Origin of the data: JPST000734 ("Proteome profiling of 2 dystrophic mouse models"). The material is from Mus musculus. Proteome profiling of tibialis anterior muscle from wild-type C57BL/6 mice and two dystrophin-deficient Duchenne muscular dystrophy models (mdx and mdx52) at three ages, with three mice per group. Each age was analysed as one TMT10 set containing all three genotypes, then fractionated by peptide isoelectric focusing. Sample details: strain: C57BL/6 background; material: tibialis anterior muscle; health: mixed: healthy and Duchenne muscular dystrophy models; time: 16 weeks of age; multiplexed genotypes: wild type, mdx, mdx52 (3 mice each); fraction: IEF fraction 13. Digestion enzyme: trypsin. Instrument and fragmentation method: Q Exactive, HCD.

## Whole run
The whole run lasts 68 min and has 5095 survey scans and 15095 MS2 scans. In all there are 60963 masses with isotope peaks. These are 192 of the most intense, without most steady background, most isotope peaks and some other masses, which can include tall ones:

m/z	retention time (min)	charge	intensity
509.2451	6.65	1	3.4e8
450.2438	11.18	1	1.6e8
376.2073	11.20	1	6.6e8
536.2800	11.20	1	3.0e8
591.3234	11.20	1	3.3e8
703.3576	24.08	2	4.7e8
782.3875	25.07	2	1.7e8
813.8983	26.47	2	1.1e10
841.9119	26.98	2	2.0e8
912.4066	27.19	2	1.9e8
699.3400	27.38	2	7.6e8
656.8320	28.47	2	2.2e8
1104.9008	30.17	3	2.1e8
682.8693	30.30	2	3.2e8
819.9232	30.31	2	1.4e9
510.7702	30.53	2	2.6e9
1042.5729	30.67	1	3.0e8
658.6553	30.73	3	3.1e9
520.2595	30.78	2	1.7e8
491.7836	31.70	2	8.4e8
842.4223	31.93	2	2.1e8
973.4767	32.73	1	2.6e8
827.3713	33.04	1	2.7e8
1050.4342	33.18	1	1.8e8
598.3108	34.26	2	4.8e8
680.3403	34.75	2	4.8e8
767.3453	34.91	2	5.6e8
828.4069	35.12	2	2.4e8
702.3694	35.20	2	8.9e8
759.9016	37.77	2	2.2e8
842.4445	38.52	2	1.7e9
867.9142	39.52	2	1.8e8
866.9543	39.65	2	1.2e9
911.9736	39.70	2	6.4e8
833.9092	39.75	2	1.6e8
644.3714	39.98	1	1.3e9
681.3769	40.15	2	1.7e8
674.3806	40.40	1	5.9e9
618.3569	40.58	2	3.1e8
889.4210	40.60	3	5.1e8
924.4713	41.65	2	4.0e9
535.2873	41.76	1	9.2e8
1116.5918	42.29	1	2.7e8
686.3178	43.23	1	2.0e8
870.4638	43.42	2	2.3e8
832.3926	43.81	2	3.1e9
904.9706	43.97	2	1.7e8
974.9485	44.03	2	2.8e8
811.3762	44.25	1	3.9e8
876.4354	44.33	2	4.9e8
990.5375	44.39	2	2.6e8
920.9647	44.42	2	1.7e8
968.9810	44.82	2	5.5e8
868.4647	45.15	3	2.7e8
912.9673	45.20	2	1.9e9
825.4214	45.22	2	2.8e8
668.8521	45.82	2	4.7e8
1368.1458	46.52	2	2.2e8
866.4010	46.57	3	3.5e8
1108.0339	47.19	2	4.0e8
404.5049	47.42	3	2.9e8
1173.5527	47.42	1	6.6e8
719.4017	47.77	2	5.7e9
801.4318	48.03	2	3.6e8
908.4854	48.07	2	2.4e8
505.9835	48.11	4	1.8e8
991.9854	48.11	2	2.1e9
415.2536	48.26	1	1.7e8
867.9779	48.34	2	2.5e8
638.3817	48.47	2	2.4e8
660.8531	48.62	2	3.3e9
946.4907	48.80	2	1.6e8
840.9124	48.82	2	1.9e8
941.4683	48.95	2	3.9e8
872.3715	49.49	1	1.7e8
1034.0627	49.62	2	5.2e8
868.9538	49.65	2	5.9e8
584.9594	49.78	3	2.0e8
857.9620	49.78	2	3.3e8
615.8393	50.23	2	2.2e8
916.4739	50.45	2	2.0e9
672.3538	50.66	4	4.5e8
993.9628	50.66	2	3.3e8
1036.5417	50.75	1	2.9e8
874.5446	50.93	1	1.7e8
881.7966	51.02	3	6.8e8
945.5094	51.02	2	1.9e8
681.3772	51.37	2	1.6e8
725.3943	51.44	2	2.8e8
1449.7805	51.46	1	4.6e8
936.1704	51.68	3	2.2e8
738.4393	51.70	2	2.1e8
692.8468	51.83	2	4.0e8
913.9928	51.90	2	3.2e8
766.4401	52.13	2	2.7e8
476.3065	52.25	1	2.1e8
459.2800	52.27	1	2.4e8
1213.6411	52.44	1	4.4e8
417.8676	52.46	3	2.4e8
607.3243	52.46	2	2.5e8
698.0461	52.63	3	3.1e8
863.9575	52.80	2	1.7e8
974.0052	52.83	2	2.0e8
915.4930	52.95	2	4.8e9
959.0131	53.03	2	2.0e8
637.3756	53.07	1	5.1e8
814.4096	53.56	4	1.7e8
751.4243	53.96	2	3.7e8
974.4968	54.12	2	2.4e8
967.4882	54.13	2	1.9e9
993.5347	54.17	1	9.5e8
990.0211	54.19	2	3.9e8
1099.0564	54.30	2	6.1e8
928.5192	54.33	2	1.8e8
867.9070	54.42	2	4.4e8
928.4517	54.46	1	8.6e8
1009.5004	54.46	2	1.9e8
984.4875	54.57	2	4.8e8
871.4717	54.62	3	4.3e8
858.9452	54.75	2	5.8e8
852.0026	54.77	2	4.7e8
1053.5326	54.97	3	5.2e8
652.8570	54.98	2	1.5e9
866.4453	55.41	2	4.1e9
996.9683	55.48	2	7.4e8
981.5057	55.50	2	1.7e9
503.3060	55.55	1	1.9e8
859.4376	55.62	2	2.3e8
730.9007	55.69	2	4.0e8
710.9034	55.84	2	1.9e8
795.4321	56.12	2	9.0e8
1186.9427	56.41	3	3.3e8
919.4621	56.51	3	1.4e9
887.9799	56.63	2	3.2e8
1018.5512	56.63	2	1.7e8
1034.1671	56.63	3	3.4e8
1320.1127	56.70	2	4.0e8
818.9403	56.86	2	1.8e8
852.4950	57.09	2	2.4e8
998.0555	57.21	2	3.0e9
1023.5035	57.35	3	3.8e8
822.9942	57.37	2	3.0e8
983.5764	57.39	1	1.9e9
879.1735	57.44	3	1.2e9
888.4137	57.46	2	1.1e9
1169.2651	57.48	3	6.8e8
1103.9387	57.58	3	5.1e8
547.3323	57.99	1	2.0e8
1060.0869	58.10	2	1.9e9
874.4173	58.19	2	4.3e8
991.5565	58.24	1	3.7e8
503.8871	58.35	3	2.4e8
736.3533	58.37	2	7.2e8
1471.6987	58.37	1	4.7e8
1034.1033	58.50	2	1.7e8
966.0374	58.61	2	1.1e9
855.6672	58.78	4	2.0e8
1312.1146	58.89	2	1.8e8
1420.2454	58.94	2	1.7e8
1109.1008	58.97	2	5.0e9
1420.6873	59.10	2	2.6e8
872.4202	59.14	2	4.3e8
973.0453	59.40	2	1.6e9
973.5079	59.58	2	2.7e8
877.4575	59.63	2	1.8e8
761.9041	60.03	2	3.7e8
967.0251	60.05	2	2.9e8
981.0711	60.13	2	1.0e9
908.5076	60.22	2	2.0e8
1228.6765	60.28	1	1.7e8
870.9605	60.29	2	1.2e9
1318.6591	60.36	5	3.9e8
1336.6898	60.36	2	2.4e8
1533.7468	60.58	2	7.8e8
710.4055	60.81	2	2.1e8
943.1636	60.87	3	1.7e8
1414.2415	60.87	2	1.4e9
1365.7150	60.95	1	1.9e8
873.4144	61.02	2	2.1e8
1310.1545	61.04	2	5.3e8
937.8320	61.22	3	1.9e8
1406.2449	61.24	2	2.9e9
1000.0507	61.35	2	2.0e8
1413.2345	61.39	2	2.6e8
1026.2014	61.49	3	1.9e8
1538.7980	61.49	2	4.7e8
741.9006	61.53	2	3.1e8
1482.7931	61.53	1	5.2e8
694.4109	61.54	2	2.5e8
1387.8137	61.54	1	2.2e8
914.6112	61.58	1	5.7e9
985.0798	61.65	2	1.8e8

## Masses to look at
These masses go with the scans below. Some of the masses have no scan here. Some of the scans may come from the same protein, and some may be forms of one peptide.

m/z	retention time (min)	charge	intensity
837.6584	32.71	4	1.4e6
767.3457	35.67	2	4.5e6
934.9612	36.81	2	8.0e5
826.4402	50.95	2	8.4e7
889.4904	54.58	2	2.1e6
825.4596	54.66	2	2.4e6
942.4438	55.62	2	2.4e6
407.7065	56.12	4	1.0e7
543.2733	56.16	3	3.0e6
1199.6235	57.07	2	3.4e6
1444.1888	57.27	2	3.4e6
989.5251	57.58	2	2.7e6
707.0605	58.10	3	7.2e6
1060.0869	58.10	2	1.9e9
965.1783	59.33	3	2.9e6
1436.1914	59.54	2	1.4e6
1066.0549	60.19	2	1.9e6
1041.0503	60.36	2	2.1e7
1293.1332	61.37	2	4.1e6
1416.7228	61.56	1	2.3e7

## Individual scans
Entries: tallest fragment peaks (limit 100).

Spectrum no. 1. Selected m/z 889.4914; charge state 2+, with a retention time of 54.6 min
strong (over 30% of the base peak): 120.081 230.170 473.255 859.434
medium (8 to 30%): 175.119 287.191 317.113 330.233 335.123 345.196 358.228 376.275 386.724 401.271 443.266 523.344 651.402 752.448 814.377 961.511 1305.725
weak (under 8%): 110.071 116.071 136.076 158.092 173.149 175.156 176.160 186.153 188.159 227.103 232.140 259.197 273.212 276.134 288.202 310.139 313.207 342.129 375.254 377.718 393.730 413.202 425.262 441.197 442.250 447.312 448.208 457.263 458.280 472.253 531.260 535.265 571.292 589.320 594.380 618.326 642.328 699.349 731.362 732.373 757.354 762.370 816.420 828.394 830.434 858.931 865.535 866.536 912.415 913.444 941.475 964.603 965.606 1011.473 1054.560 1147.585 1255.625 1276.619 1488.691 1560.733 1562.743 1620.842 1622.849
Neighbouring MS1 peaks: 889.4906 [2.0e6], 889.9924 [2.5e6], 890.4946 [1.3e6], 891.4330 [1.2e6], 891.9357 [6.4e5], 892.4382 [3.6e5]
Sequences that fit: {"[+229.1629]-GADPEDVITGAFK[+229.1629]": "secure"}
Protein: Myosin regulatory light chain 11 (Myl11, P97457)
Peak assignments:
120.08 → imm. F
227.10 → internal-PE
230.17 → whole tag
259.20 → a(1)
276.13 → internal-GAF
287.19 → b(1)
330.23 → a(2)
342.13 → internal-DPE
358.23 → b(2)
376.28 → y(1)
441.20 → internal-PEDV
473.26 → b(3)
523.34 → y(2)
594.38 → y(3)
651.40 → y(4)
699.35 → b(5)
752.45 → y(5)
814.38 → b(6)
865.54 → y(6)
866.54 → y(6) M+1
913.44 → b(7)
964.60 → y(7)
965.61 → y(7) M+1
1255.63 → b(11)
1305.73 → y(10)

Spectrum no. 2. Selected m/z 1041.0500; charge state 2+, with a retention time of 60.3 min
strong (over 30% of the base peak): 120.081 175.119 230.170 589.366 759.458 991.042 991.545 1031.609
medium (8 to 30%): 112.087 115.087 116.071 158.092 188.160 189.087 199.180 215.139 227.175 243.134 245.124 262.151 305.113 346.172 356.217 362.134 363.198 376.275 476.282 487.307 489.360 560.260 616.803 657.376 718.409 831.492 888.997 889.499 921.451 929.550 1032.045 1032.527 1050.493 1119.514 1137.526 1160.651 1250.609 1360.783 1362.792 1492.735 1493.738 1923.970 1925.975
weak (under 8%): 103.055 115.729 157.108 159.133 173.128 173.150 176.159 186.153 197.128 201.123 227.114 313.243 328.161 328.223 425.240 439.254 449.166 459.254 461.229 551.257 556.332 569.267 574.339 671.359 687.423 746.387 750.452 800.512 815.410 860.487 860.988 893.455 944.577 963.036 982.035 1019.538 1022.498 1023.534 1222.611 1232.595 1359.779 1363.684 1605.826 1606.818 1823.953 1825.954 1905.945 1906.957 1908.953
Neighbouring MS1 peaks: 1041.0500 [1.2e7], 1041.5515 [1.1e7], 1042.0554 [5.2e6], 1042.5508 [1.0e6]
Sequences that fit: {"[+229.1629]-GFGSDK[+100.0160]ESILELITSR": "probable"}
Protein: Annexin A6 (Anxa6, P14824)
Peak assignments:
112.09 → imm. R-NH3
120.08 → imm. F
157.11 → y(1)-H2O
158.09 → y(1)-NH3
173.13 → internal-SI-CO
175.12 → y(1)
189.09 → internal-TS
197.13 → internal-IT-H2O
199.18 → internal-IL-CO
201.12 → internal-SI
215.14 → internal-IT
227.18 → internal-IL
230.17 → whole tag
243.13 → internal-LE
245.12 → y(2)-NH3
262.15 → y(2)
328.22 → internal-LIT
346.17 → y(3)-NH3
356.22 → internal-ILE
363.20 → y(3)
459.25 → y(4)-NH3
476.28 → y(4)
560.26 → b(8)-H2O++
569.27 → b(8)++
589.37 → y(5)
616.80 → b(9)-H2O++
718.41 → y(6)
831.49 → y(7)
893.46 → a(6)
921.45 → b(6)
944.58 → y(8)
1022.50 → a(7)
1031.61 → y(9)
1032.05 → parent-H2O++
1050.49 → b(7)
1119.51 → b(8)-H2O
1137.53 → b(8)
1160.65 → y(10)
1222.61 → a(9)
1232.60 → b(9)-H2O
1250.61 → b(9)
1363.68 → b(10)
1492.74 → b(11)
1493.74 → b(11) M+1
1605.83 → b(12)
1606.82 → b(12) M+1

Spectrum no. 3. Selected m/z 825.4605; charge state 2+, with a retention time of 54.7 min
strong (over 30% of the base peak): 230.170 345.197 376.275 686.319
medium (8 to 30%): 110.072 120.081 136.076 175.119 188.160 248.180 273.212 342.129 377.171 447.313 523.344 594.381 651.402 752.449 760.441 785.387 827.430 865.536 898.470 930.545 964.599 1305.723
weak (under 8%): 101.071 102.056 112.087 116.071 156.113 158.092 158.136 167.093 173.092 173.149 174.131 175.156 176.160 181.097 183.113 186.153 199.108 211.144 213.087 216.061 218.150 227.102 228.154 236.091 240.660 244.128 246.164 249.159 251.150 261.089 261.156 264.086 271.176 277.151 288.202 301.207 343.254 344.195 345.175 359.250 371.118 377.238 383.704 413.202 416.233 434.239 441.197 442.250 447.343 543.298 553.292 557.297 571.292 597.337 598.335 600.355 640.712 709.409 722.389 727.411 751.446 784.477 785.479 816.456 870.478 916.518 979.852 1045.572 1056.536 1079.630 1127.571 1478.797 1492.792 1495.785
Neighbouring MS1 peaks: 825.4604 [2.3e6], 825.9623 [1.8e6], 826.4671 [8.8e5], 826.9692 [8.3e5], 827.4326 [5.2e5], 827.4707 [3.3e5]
Compared with scan 1, the neutral mass is about 128.06 Da lighter. Shared peaks include scan 1's y(1), y(2), y(3), y(4), y(5), y(6), y(7) and y(10). Moved by the same mass: scan 1's b(3) to 345.20 (b(1) here), b(5) to 571.29 (b(3) here), b(6) to 686.32 (b(4) here), b(7) to 785.39 (b(5) here), b(11) to 1127.57 (b(9) here).
Sequences that fit: {"[+229.1629]-DPEDVITGAFK[+229.1629]": "secure"}
Protein: Myosin regulatory light chain 11 (Myl11, P97457)
Peak assignments:
102.06 → imm. E
120.08 → imm. F
199.11 → internal-PE-CO
227.10 → internal-PE
230.17 → whole tag
342.13 → internal-PED
345.20 → b(1)
359.25 → y(1)-NH3
376.28 → y(1)
441.20 → internal-PEDV
442.25 → b(2)
523.34 → y(2)
543.30 → a(3)
571.29 → b(3)
594.38 → y(3)
651.40 → y(4)
686.32 → b(4)
752.45 → y(5)
785.39 → b(5)
816.46 → parent-H2O++
865.54 → y(6)
870.48 → a(6)
898.47 → b(6)
964.60 → y(7)
1056.54 → b(8)
1079.63 → y(8)
1127.57 → b(9)
1305.72 → y(10)

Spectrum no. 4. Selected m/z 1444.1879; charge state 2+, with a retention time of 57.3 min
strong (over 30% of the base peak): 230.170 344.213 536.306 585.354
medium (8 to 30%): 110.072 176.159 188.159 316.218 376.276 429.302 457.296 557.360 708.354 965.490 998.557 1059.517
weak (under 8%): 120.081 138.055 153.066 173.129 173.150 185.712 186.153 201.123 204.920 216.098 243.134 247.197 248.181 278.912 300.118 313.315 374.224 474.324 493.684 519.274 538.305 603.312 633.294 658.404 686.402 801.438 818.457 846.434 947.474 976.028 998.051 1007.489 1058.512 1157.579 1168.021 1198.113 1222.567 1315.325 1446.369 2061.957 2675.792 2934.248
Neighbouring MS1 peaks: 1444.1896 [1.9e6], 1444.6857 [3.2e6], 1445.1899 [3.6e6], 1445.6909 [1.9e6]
Sequences that fit: {"[+229.1629]-NLQTC[+57.0215]M[+15.9949]EVLEALC[+57.0215]DGSLGDC[+57.0215]K[+229.1629]": "probable"}
Protein: N-alpha-acetyltransferase 15, NatA auxiliary subunit (Naa15, Q80UM3)
Peak assignments:
173.13 → internal-SL-CO
201.12 → internal-SL
230.17 → whole tag
243.13 → internal-LE
316.22 → a(1)
344.21 → b(1)
376.28 → y(1)
429.30 → a(2)
457.30 → b(2)
519.27 → y(2)-NH3
536.31 → y(2)
557.36 → a(3)
585.35 → b(3)
658.40 → a(4)
686.40 → b(4)
708.35 → y(4)
846.43 → b(5)
947.47 → y(7)-H2O
965.49 → y(7)
1058.51 → b(7)-CH4SO
1157.58 → b(8)-CH4SO

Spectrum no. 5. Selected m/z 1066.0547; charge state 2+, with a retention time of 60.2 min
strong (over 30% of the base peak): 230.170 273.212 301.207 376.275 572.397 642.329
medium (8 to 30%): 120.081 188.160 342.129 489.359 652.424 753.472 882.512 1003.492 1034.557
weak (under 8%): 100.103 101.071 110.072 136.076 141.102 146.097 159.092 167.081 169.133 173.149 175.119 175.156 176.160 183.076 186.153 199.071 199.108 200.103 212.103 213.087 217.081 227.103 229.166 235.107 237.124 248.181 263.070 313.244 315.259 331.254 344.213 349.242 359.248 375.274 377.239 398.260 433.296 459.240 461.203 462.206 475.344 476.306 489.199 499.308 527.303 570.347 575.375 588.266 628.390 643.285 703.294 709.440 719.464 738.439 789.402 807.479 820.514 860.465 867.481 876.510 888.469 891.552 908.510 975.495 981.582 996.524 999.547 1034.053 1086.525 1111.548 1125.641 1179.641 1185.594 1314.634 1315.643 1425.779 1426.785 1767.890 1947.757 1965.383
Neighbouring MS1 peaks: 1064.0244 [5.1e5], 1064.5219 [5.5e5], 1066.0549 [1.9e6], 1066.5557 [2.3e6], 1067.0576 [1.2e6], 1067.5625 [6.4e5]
Sequences that fit: {"[+229.1629]-APEDFVDM[+15.9949]VETYLK[+229.1629]": "secure"}
Protein: GTP-binding protein 8 (Gtpbp8, Q9CY28)
Peak assignments:
120.08 → imm. F
136.08 → imm. Y
199.11 → internal-PE-CO
227.10 → internal-PE
230.17 → whole tag
263.07 → internal-DM[+15.9949]
273.21 → a(1)
301.21 → b(1)
342.13 → internal-PED
359.25 → y(1)-NH3
376.28 → y(1)
398.26 → b(2)
461.20 → internal-VDM[+15.9949]V
489.20 → internal-PEDF
489.36 → y(2)
499.31 → a(3)
527.30 → b(3)
588.27 → internal-PEDFV
642.33 → b(4)
652.42 → y(3)
703.29 → internal-PEDFVD
753.47 → y(4)
789.40 → b(5)
860.47 → a(6)
882.51 → y(5)
888.47 → b(6)
975.50 → a(7)
981.58 → y(6)
1003.49 → b(7)
1034.05 → parent-CH4SO++
1086.53 → b(8)-CH4SO
1179.64 → y(8)-CH4SO
1185.59 → b(9)-CH4SO
1314.63 → b(10)-CH4SO
1315.64 → b(10)-CH4SO M+1
1425.78 → y(10)-CH4SO

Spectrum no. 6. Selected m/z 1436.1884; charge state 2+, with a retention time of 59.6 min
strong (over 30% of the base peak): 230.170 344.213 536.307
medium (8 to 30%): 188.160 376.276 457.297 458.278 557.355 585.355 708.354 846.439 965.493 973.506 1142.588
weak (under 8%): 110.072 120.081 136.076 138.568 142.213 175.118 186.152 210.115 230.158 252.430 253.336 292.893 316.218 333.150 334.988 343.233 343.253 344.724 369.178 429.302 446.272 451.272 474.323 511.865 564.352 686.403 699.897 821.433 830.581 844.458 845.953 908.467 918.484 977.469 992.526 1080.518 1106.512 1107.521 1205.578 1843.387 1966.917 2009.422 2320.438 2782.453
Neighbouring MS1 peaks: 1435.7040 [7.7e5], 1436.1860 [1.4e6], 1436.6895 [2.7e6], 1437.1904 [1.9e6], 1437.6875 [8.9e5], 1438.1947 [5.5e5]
Against scan 4, the neutral mass is about 16.00 Da lighter. Shared peaks include scan 4's b(2), b(3), b(4), b(5), y(1), y(2), y(4) and y(7).
Sequences that fit: {"[+229.1629]-NLQTC[+57.0215]MEVLEALC[+57.0215]DGSLGDC[+57.0215]K[+229.1629]": "secure"}
Protein: N-alpha-acetyltransferase 15, NatA auxiliary subunit (Naa15, Q80UM3)
Peak assignments:
230.17 → whole tag
316.22 → a(1)
344.21 → b(1)
376.28 → y(1)
429.30 → a(2)
457.30 → b(2)
536.31 → y(2)
557.36 → a(3)
585.36 → b(3)
686.40 → b(4)
708.35 → y(4)
821.43 → y(5)
846.44 → b(5)
908.47 → y(6)
965.49 → y(7)
977.47 → b(6)
1080.52 → y(8)
1106.51 → b(7)
1107.52 → b(7) M+1
1205.58 → b(8)

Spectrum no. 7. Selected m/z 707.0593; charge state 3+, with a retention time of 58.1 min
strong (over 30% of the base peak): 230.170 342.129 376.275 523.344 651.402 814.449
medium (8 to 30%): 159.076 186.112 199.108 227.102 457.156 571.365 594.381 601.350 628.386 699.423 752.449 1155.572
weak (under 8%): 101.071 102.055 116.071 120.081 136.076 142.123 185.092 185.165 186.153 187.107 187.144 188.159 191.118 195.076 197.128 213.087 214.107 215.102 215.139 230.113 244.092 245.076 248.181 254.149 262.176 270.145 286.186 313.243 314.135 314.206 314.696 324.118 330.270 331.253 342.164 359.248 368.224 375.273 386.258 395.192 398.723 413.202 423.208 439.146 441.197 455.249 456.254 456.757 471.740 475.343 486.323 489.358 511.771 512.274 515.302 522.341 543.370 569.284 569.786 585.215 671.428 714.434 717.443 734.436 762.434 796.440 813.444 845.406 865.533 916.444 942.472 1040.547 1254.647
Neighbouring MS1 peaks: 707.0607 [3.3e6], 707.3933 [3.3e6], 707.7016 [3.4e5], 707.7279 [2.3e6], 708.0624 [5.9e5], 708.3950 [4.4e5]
Relative to scan 1, the neutral mass is about 341.19 Da heavier. Shared peaks include that scan's y(1), y(2), y(3), y(4), y(5) and y(6). Moved by the same mass: that scan's b(1) to 628.39 (b(3) here), b(2) to 699.42 (b(4) here), b(3) to 814.45 (b(5) here), b(5) to 1040.55 (b(7) here), b(6) to 1155.57 (b(8) here).
Sequences that fit: {"[+229.1629]-LK[+100.0160]GADPEDVITGAFK[+229.1629]": "probable"}
Protein: Myosin regulatory light chain 11 (Myl11, P97457)
Peak assignments:
102.06 → imm. E
120.08 → imm. F
159.08 → internal-TG
185.09 → internal-DP-CO
187.11 → internal-DV-CO
187.14 → internal-IT-CO
197.13 → internal-IT-H2O
199.11 → internal-PE-CO
213.09 → internal-DP
215.10 → internal-DV
215.14 → internal-IT
227.10 → internal-PE
230.11 → internal-TGA
230.17 → whole tag
244.09 → internal-GAD
245.08 → internal-ED
262.18 → y(2)++
286.19 → b(2)++
314.21 → internal-VIT
314.70 → b(3)++
324.12 → internal-DPE-H2O
342.13 → internal-DPE
359.25 → y(1)-NH3
376.28 → y(1)
398.72 → b(5)-H2O++
441.20 → internal-PEDV
456.25 → b(6)++
456.76 → b(6)++ M+1
457.16 → internal-DPED
511.77 → b(7)-H2O++
523.34 → y(2)
543.37 → a(2)
569.28 → b(8)-H2O++
569.79 → b(8)-H2O++ M+1
571.37 → b(2)
594.38 → y(3)
628.39 → b(3)
651.40 → y(4)
671.43 → a(4)
699.42 → b(4)
734.44 → y(5)-H2O
752.45 → y(5)
796.44 → b(5)-H2O
814.45 → b(5)
865.53 → y(6)
1040.55 → b(7)
1155.57 → b(8)
1254.65 → b(9)

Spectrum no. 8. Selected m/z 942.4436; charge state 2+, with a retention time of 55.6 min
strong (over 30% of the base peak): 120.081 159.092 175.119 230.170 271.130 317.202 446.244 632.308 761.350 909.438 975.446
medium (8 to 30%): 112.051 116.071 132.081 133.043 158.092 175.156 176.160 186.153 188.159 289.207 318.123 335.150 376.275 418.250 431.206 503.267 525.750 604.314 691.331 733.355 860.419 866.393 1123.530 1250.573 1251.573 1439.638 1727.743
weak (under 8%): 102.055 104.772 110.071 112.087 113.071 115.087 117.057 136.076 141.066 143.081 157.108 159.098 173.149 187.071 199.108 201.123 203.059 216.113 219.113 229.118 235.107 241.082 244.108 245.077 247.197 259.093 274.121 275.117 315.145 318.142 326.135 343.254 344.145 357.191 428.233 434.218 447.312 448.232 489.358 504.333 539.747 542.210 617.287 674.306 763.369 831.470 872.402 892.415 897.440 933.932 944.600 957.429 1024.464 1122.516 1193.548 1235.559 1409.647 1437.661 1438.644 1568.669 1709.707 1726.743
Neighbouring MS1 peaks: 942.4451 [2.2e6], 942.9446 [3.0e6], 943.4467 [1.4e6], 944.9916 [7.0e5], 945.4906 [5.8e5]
Sequences that fit: {"[+229.1629]-SEGEEVDFAGWLC[+57.0215]R": "secure"}
Protein: Dual specificity mitogen-activated protein kinase kinase 2 (Map2k2, Q63932)
Peak assignments:
102.06 → imm. E
112.09 → imm. R-NH3
120.08 → imm. F
133.04 → imm. C(cam)
157.11 → y(1)-H2O
158.09 → y(1)-NH3
159.09 → imm. W
175.12 → y(1)
187.07 → internal-EG
201.12 → internal-EV-CO
216.11 → internal-GW-CO
219.11 → internal-FA
229.12 → internal-EV
230.17 → whole tag
241.08 → internal-EE-H2O
244.11 → internal-GW
259.09 → internal-EE
274.12 → internal-LC[+57.0215]
289.21 → a(1)
315.15 → internal-AGW
317.20 → b(1)
318.12 → y(2)-NH3
326.14 → internal-EVD-H2O
335.15 → y(2)
344.15 → internal-EVD
357.19 → internal-GWL
418.25 → a(2)
428.23 → b(2)-H2O
431.21 → y(3)-NH3
446.24 → b(2)
448.23 → y(3)
503.27 → b(3)
604.31 → a(4)
617.29 → y(4)-NH3
632.31 → b(4)
674.31 → y(5)-NH3
691.33 → y(5)
733.36 → a(5)
761.35 → b(5)
860.42 → b(6)
892.42 → y(7)-NH3
909.44 → y(7)
933.93 → parent-NH3++
957.43 → b(7)-H2O
975.45 → b(7)
1024.46 → y(8)
1122.52 → b(8)
1123.53 → y(9)
1193.55 → b(9)
1235.56 → y(10)-NH3
1250.57 → b(10)
1251.57 → b(10) M+1
1438.64 → y(12)
1439.64 → y(12) M+1

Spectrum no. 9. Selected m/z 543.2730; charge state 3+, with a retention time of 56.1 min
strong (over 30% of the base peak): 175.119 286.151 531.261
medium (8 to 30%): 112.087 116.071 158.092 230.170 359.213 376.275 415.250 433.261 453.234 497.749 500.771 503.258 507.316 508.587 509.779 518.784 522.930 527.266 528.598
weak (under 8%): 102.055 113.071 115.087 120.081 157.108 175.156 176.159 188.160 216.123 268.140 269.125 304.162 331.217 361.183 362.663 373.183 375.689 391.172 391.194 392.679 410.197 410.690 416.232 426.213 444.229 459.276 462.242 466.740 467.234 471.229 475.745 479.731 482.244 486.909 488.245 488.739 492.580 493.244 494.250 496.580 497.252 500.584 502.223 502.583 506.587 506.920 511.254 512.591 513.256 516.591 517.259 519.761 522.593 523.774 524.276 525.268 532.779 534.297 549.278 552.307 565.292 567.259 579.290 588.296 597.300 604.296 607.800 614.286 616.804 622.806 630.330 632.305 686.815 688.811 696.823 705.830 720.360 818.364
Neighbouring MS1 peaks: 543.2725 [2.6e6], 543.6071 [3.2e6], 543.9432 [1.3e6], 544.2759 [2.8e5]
Sequences that fit: {"[+229.1629]-EGDVLTLLESER plus a calcium ion in place of two protons (+37.947 Da), site not determined": "probable"}
Protein: Small ribosomal subunit protein eS28 (Rps28, P62858)
Peak assignments:
102.06 → imm. E
112.09 → imm. R-NH3
157.11 → y(1)-H2O
158.09 → y(1)-NH3
175.12 → y(1)
230.17 → whole tag
286.15 → y(2)-H2O
304.16 → y(2)
331.22 → a(1)
359.21 → b(1)
373.18 → y(3)-H2O
391.19 → y(3)
392.68 → y(6)++
416.23 → b(2)
513.26 → b(3)-H2O
531.26 → b(3)
549.28 → y(9)++
630.33 → b(4)

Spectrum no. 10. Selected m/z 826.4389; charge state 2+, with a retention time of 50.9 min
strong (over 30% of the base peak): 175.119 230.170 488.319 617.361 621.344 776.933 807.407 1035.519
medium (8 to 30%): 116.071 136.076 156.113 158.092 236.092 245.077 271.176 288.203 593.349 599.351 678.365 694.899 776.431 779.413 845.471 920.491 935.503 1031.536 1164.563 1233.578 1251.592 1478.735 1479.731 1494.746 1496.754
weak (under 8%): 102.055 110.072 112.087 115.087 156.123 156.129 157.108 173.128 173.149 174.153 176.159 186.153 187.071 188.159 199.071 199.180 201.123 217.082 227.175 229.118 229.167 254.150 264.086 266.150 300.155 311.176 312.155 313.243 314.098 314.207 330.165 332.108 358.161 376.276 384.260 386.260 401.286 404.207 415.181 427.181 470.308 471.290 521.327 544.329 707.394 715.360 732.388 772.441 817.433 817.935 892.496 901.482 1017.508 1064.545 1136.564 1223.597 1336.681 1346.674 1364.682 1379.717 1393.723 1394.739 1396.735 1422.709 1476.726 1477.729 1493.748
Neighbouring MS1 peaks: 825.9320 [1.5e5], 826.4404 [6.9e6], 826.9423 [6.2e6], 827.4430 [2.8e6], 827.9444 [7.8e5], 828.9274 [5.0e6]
Sequences that fit: {"[+229.1629]-YK[+100.0160]GELDESLLR": "probable"}
Protein: Myomesin-1 (Myom1, Q62234)
Peak assignments:
102.06 → imm. E
112.09 → imm. R-NH3
136.08 → imm. Y
157.11 → y(1)-H2O
158.09 → y(1)-NH3
173.13 → internal-SL-CO
175.12 → y(1)
187.07 → internal-GE
199.07 → internal-ES-H2O
199.18 → internal-LL-CO
201.12 → internal-SL
217.08 → internal-ES
227.18 → internal-LL
229.12 → internal-LD
230.17 → whole tag
245.08 → internal-DE
271.18 → y(2)-NH3
288.20 → y(2)
300.16 → internal-GEL
312.16 → internal-ESL-H2O
314.10 → internal-DES-H2O
314.21 → internal-SLL
330.17 → internal-ESL
332.11 → internal-DES
358.16 → internal-ELD
384.26 → y(3)-NH3
401.29 → y(3)
415.18 → internal-K[+100.0160]GE
470.31 → y(4)-H2O
471.29 → y(4)-NH3
488.32 → y(4)
593.35 → a(2)
599.35 → y(5)-H2O
617.36 → y(5)
621.34 → b(2)
678.37 → b(3)
715.36 → y(6)-NH3
732.39 → y(6)
779.41 → a(4)
807.41 → b(4)
817.43 → parent-H2O++
845.47 → y(7)
892.50 → a(5)
920.49 → b(5)
1017.51 → b(6)-H2O
1031.54 → y(9)
1035.52 → b(6)
1136.56 → a(7)
1164.56 → b(7)
1223.60 → a(8)
1233.58 → b(8)-H2O
1251.59 → b(8)
1336.68 → a(9)
1346.67 → b(9)-H2O
1364.68 → b(9)

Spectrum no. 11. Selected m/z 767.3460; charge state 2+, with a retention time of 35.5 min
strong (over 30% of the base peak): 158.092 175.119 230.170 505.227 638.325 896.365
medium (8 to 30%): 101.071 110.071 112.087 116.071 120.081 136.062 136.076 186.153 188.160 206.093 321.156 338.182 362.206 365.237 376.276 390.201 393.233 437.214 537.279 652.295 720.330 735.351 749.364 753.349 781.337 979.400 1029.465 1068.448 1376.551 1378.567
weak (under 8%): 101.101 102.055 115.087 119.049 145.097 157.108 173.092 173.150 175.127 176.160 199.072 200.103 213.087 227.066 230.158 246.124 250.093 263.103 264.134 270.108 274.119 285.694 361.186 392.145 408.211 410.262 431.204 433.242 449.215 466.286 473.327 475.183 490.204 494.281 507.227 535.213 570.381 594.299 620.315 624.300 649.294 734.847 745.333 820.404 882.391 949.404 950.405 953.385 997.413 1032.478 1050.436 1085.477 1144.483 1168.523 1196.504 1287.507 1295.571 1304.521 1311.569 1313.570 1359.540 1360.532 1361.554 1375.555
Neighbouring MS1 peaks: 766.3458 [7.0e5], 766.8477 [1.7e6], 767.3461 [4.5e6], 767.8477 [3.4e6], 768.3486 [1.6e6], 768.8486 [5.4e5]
Sequences that fit: {"[+229.1629]-C[+57.0215]DFEDTAQYR": "secure"}
Protein: Myomesin-1 (Myom1, Q62234)
Peak assignments:
101.07 → imm. Q
102.06 → imm. E
112.09 → imm. R-NH3
120.08 → imm. F
136.08 → imm. Y
145.10 → internal-TA-CO
157.11 → y(1)-H2O
158.09 → y(1)-NH3
173.09 → internal-TA
175.12 → y(1)
200.10 → internal-AQ
230.17 → whole tag
263.10 → internal-DF
321.16 → y(2)-NH3
338.18 → y(2)
362.21 → a(1)
390.20 → b(1)
392.15 → internal-DFE
449.22 → y(3)-NH3
505.23 → b(2)
537.28 → y(4)
620.32 → y(5)-H2O
624.30 → a(3)
638.33 → y(5)
652.30 → b(3)
753.35 → y(6)
781.34 → b(4)
882.39 → y(7)
896.37 → b(5)
979.40 → b(6)-H2O
997.41 → b(6)
1029.47 → y(8)
1050.44 → b(7)-H2O
1068.45 → b(7)
1144.48 → y(9)
1196.50 → b(8)

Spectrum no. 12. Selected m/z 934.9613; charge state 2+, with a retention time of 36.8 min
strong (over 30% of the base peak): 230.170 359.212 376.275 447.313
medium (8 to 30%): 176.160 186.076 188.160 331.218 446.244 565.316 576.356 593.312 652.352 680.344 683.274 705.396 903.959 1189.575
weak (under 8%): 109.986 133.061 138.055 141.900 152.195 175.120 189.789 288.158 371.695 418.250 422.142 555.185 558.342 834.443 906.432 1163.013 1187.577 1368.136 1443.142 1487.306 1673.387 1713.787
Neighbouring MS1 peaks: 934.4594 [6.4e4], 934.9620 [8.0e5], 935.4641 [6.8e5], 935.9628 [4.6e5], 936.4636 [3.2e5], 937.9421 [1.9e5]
Sequences that fit: {"[+229.1629]-ESFSPEEEEEAK[+229.1629]": "secure"}
Protein: AHNAK nucleoprotein 2 (Ahnak2, A0A7N9VR94)
Peak assignments:
230.17 → whole tag
331.22 → a(1)
359.21 → b(1)
376.28 → y(1)
418.25 → a(2)
446.24 → b(2)
447.31 → y(2)
558.34 → y(3)-H2O
565.32 → a(3)
576.36 → y(3)
593.31 → b(3)
652.35 → a(4)
680.34 → b(4)
705.40 → y(4)
834.44 → y(5)
906.43 → b(6)
1189.58 → y(8)

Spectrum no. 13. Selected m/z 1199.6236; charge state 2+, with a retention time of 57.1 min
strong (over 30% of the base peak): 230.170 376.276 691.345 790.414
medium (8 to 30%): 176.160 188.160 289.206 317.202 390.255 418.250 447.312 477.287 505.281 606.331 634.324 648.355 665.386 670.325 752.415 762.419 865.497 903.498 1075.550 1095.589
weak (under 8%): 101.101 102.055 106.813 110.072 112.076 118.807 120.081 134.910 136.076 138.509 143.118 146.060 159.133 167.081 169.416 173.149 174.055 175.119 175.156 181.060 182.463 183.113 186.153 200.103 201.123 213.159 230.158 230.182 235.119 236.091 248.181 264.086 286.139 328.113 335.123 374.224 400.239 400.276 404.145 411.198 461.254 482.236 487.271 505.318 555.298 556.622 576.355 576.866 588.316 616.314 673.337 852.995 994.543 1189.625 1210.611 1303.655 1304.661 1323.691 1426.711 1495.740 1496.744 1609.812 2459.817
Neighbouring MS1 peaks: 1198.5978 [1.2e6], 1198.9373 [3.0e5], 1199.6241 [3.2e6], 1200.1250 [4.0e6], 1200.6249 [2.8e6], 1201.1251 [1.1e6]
Sequences that fit: {"[+229.1629]-STSEGVIGDLDTEISW[+31.9898]AK[+229.1629]": "probable"}
Protein: Utrophin (Utrn, E9Q6R7)
Peak assignments:
102.06 → imm. E
183.11 → internal-IS-H2O
201.12 → internal-IS
213.16 → internal-VI
230.17 → whole tag
286.14 → internal-EGV
289.21 → a(1)
317.20 → b(1)
376.28 → y(1)
390.26 → a(2)
400.24 → b(2)-H2O
418.25 → b(2)
447.31 → y(2)
477.29 → a(3)
487.27 → b(3)-H2O
505.28 → b(3)
606.33 → a(4)
616.31 → b(4)-H2O
634.32 → b(4)
648.36 → y(3)-NH3
665.39 → y(3)
673.34 → b(5)-H2O
691.35 → b(5)
752.42 → y(4)
762.42 → a(6)
790.41 → b(6)
865.50 → y(5)
903.50 → b(7)
994.54 → y(6)
1075.55 → b(9)
1095.59 → y(7)
1210.61 → y(8)
1303.66 → b(11)
1304.66 → b(11) M+1
1323.69 → y(9)
1495.74 → y(11)

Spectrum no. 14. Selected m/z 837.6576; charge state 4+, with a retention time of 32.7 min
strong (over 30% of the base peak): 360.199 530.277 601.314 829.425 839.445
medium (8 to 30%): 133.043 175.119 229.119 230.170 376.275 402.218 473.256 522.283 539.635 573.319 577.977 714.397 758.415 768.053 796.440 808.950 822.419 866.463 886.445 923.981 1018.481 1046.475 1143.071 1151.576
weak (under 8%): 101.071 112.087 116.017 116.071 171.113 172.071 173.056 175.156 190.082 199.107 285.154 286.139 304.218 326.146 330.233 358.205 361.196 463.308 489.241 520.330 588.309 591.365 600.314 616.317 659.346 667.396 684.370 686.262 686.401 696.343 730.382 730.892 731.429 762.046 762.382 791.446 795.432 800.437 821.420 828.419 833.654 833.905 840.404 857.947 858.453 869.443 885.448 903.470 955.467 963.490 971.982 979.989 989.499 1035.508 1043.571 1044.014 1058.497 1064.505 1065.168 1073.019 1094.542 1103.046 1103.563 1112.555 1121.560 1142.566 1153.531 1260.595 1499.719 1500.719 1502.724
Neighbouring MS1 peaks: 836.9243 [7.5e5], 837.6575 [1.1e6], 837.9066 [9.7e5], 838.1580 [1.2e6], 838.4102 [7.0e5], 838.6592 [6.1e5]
Sequences that fit: {"[+229.1629]-GDAGALDGC[+57.0215]PTQEDDTK[+229.1629]DREVAVEGQR": "secure"}
Protein: AHNAK nucleoprotein 2 (Ahnak2, A0A7N9VR94)
Peak assignments:
101.07 → imm. Q
112.09 → imm. R-NH3
133.04 → imm. C(cam)
171.11 → internal-VA
173.06 → internal-DG
175.12 → y(1)
199.11 → internal-PT
229.12 → internal-LD
230.17 → whole tag
286.14 → internal-LDG
360.20 → y(3)
402.22 → b(2)
473.26 → b(3)
489.24 → y(4)
522.28 → y(9)++
530.28 → b(4)
539.64 → y(12)+++
573.32 → a(5)
577.98 → y(13)+++
588.31 → y(5)
601.31 → b(5)
616.32 → y(14)+++
659.35 → y(6)
686.26 → internal-PTQEDD
686.40 → a(6)
714.40 → b(6)
758.42 → y(7)
768.05 → y(18)+++
800.44 → y(12)-NH3++
808.95 → y(12)++
829.43 → b(7)
840.40 → y(20)+++
857.95 → y(13)-NH3++
858.45 → a(8)
866.46 → y(13)++
869.44 → y(8)-H2O
886.45 → b(8)
923.98 → y(14)++
979.99 → y(15)-NH3++
1018.48 → a(9)
1044.01 → y(16)-NH3++
1046.48 → b(9)
1058.50 → b(26)+++
1094.54 → y(17)-NH3++
1103.05 → y(17)++
1142.57 → y(18)-H2O++
1143.07 → y(18)-NH3++
1151.58 → y(18)++

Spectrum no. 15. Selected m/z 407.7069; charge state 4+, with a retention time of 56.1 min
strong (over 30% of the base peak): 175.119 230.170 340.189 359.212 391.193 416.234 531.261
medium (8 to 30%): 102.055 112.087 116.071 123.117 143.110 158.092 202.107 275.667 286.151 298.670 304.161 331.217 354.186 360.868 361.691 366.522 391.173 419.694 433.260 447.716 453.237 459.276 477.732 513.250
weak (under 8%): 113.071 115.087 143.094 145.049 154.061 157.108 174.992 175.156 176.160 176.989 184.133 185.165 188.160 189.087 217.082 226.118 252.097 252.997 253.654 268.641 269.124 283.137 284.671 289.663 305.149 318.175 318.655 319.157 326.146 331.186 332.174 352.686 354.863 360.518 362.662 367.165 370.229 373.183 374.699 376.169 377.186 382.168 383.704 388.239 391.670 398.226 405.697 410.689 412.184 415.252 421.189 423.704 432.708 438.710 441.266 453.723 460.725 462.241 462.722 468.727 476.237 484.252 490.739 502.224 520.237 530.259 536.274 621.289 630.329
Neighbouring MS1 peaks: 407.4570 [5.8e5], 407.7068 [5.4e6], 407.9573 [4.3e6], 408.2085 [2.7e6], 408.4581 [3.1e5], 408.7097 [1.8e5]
The same neutral mass as scan 9, in a different charge state and at about the same time. Shared peaks include that scan's b(1), b(2), b(3), b(4), y(1), y(2) and y(3).
Sequences that fit: {"[+229.1629]-EGDVLTLLESER, carrying a calcium ion in place of two protons (+37.947 Da) at an undetermined site": "probable"}
Protein: Small ribosomal subunit protein eS28 (Rps28, P62858)
Peak assignments:
102.06 → imm. E
112.09 → imm. R-NH3
157.11 → y(1)-H2O
158.09 → y(1)-NH3
175.12 → y(1)
189.09 → internal-SE-CO
217.08 → internal-SE
230.17 → whole tag
286.15 → y(2)-H2O
304.16 → y(2)
331.22 → a(1)
359.21 → b(1)
373.18 → y(3)-H2O
388.24 → a(2)
391.19 → y(3)
398.23 → b(2)-H2O
416.23 → b(2)
490.74 → y(8)-H2O++
513.25 → b(3)-H2O
531.26 → b(3)
630.33 → b(4)

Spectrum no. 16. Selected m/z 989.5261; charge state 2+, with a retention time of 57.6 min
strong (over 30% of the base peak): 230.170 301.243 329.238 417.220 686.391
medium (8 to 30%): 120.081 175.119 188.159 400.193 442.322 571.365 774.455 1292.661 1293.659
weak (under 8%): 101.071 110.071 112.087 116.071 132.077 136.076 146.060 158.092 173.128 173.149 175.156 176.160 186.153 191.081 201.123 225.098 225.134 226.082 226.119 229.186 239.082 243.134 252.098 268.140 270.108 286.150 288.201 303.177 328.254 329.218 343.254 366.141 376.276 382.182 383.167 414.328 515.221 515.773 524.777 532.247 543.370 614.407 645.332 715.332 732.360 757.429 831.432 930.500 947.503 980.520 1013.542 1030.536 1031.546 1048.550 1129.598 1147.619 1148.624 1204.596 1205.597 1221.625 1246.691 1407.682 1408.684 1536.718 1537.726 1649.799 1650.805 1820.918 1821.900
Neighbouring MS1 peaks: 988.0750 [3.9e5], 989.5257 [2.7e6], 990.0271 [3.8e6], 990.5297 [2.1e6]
Sequences that fit: {"[+229.1629]-VLEDAW[+3.9949]TVVSLDNQR": "probable"}
Protein: Methionine aminopeptidase 1D, mitochondrial (Metap1d, Q9CPW9)
Peak assignments:
101.07 → imm. Q
112.09 → imm. R-NH3
158.09 → y(1)-NH3
173.13 → internal-TV-CO
175.12 → y(1)
201.12 → internal-TV
230.17 → whole tag
243.13 → internal-LE
286.15 → y(2)-NH3
301.24 → a(1)
303.18 → y(2)
329.24 → b(1)
400.19 → y(3)-NH3
414.33 → a(2)
417.22 → y(3)
442.32 → b(2)
515.22 → y(4)-NH3
532.25 → y(4)
543.37 → a(3)
571.37 → b(3)
645.33 → y(5)
686.39 → b(4)
715.33 → y(6)-NH3
732.36 → y(6)
757.43 → b(5)
831.43 → y(7)
930.50 → y(8)
947.50 → b(6)
980.52 → parent-H2O++
1013.54 → y(9)-H2O
1030.54 → b(7)-H2O
1031.55 → y(9)
1048.55 → b(7)
1129.60 → b(8)-H2O
1147.62 → b(8)
1204.60 → y(10)-NH3
1205.60 → y(10)-NH3 M+1
1221.63 → y(10)
1246.69 → b(9)
1292.66 → y(11)
1293.66 → y(11) M+1
1407.68 → y(12)
1536.72 → y(13)
1537.73 → y(13) M+1
1649.80 → y(14)
1650.81 → y(14) M+1

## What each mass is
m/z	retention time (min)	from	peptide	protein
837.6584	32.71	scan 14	[+229.1629]-GDAGALDGC[+57.0215]PTQEDDTK[+229.1629]DREVAVEGQR	Ahnak2
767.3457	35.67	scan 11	[+229.1629]-C[+57.0215]DFEDTAQYR	Myom1
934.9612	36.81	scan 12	[+229.1629]-ESFSPEEEEEAK[+229.1629]	Ahnak2
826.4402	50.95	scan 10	[+229.1629]-YK[+100.0160]GELDESLLR	Myom1
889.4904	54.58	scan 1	[+229.1629]-GADPEDVITGAFK[+229.1629]	Myl11
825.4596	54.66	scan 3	[+229.1629]-DPEDVITGAFK[+229.1629]	Myl11
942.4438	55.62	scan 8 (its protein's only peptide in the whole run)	[+229.1629]-SEGEEVDFAGWLC[+57.0215]R	Map2k2 (rests on one peptide)
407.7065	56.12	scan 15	[+229.1629]-EGDVLTLLESER + a calcium ion in place of two protons (+37.947 Da) (site open)	Rps28
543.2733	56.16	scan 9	[+229.1629]-EGDVLTLLESER + a calcium ion in place of two protons (+37.947 Da) (site open)	Rps28
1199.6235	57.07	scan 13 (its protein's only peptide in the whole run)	[+229.1629]-STSEGVIGDLDTEISW[+31.9898]AK[+229.1629]	Utrn (rests on one peptide)
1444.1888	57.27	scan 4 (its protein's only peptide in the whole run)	[+229.1629]-NLQTC[+57.0215]M[+15.9949]EVLEALC[+57.0215]DGSLGDC[+57.0215]K[+229.1629]	Naa15 (rests on one peptide)
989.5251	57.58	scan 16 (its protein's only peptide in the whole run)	[+229.1629]-VLEDAW[+3.9949]TVVSLDNQR	Metap1d (rests on one peptide)
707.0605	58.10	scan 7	[+229.1629]-LK[+100.0160]GADPEDVITGAFK[+229.1629]	Myl11
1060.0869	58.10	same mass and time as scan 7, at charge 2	[+229.1629]-LK[+100.0160]GADPEDVITGAFK[+229.1629]	Myl11
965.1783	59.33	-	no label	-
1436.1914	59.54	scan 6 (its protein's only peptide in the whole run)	[+229.1629]-NLQTC[+57.0215]MEVLEALC[+57.0215]DGSLGDC[+57.0215]K[+229.1629]	Naa15 (rests on one peptide)
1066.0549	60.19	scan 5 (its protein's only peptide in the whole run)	[+229.1629]-APEDFVDM[+15.9949]VETYLK[+229.1629]	Gtpbp8 (rests on one peptide)
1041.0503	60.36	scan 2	[+229.1629]-GFGSDK[+100.0160]ESILELITSR	Anxa6
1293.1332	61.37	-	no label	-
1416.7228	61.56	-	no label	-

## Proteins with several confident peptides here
- Scans 1, 3 and 7: 3 peptides of Myosin regulatory light chain 11 (Myl11, P97457). These scans cover residues 91-105 of its 169 residues.
- Scans 10 and 11: 2 peptides of Myomesin-1 (Myom1, Q62234). These scans cover residues 323-332 and 353-363 of its 1667 residues.
- Scans 12 and 14: 2 peptides of AHNAK nucleoprotein 2 (Ahnak2, A0A7N9VR94). These scans cover residues 342-368 and 3448-3459 of its 3501 residues.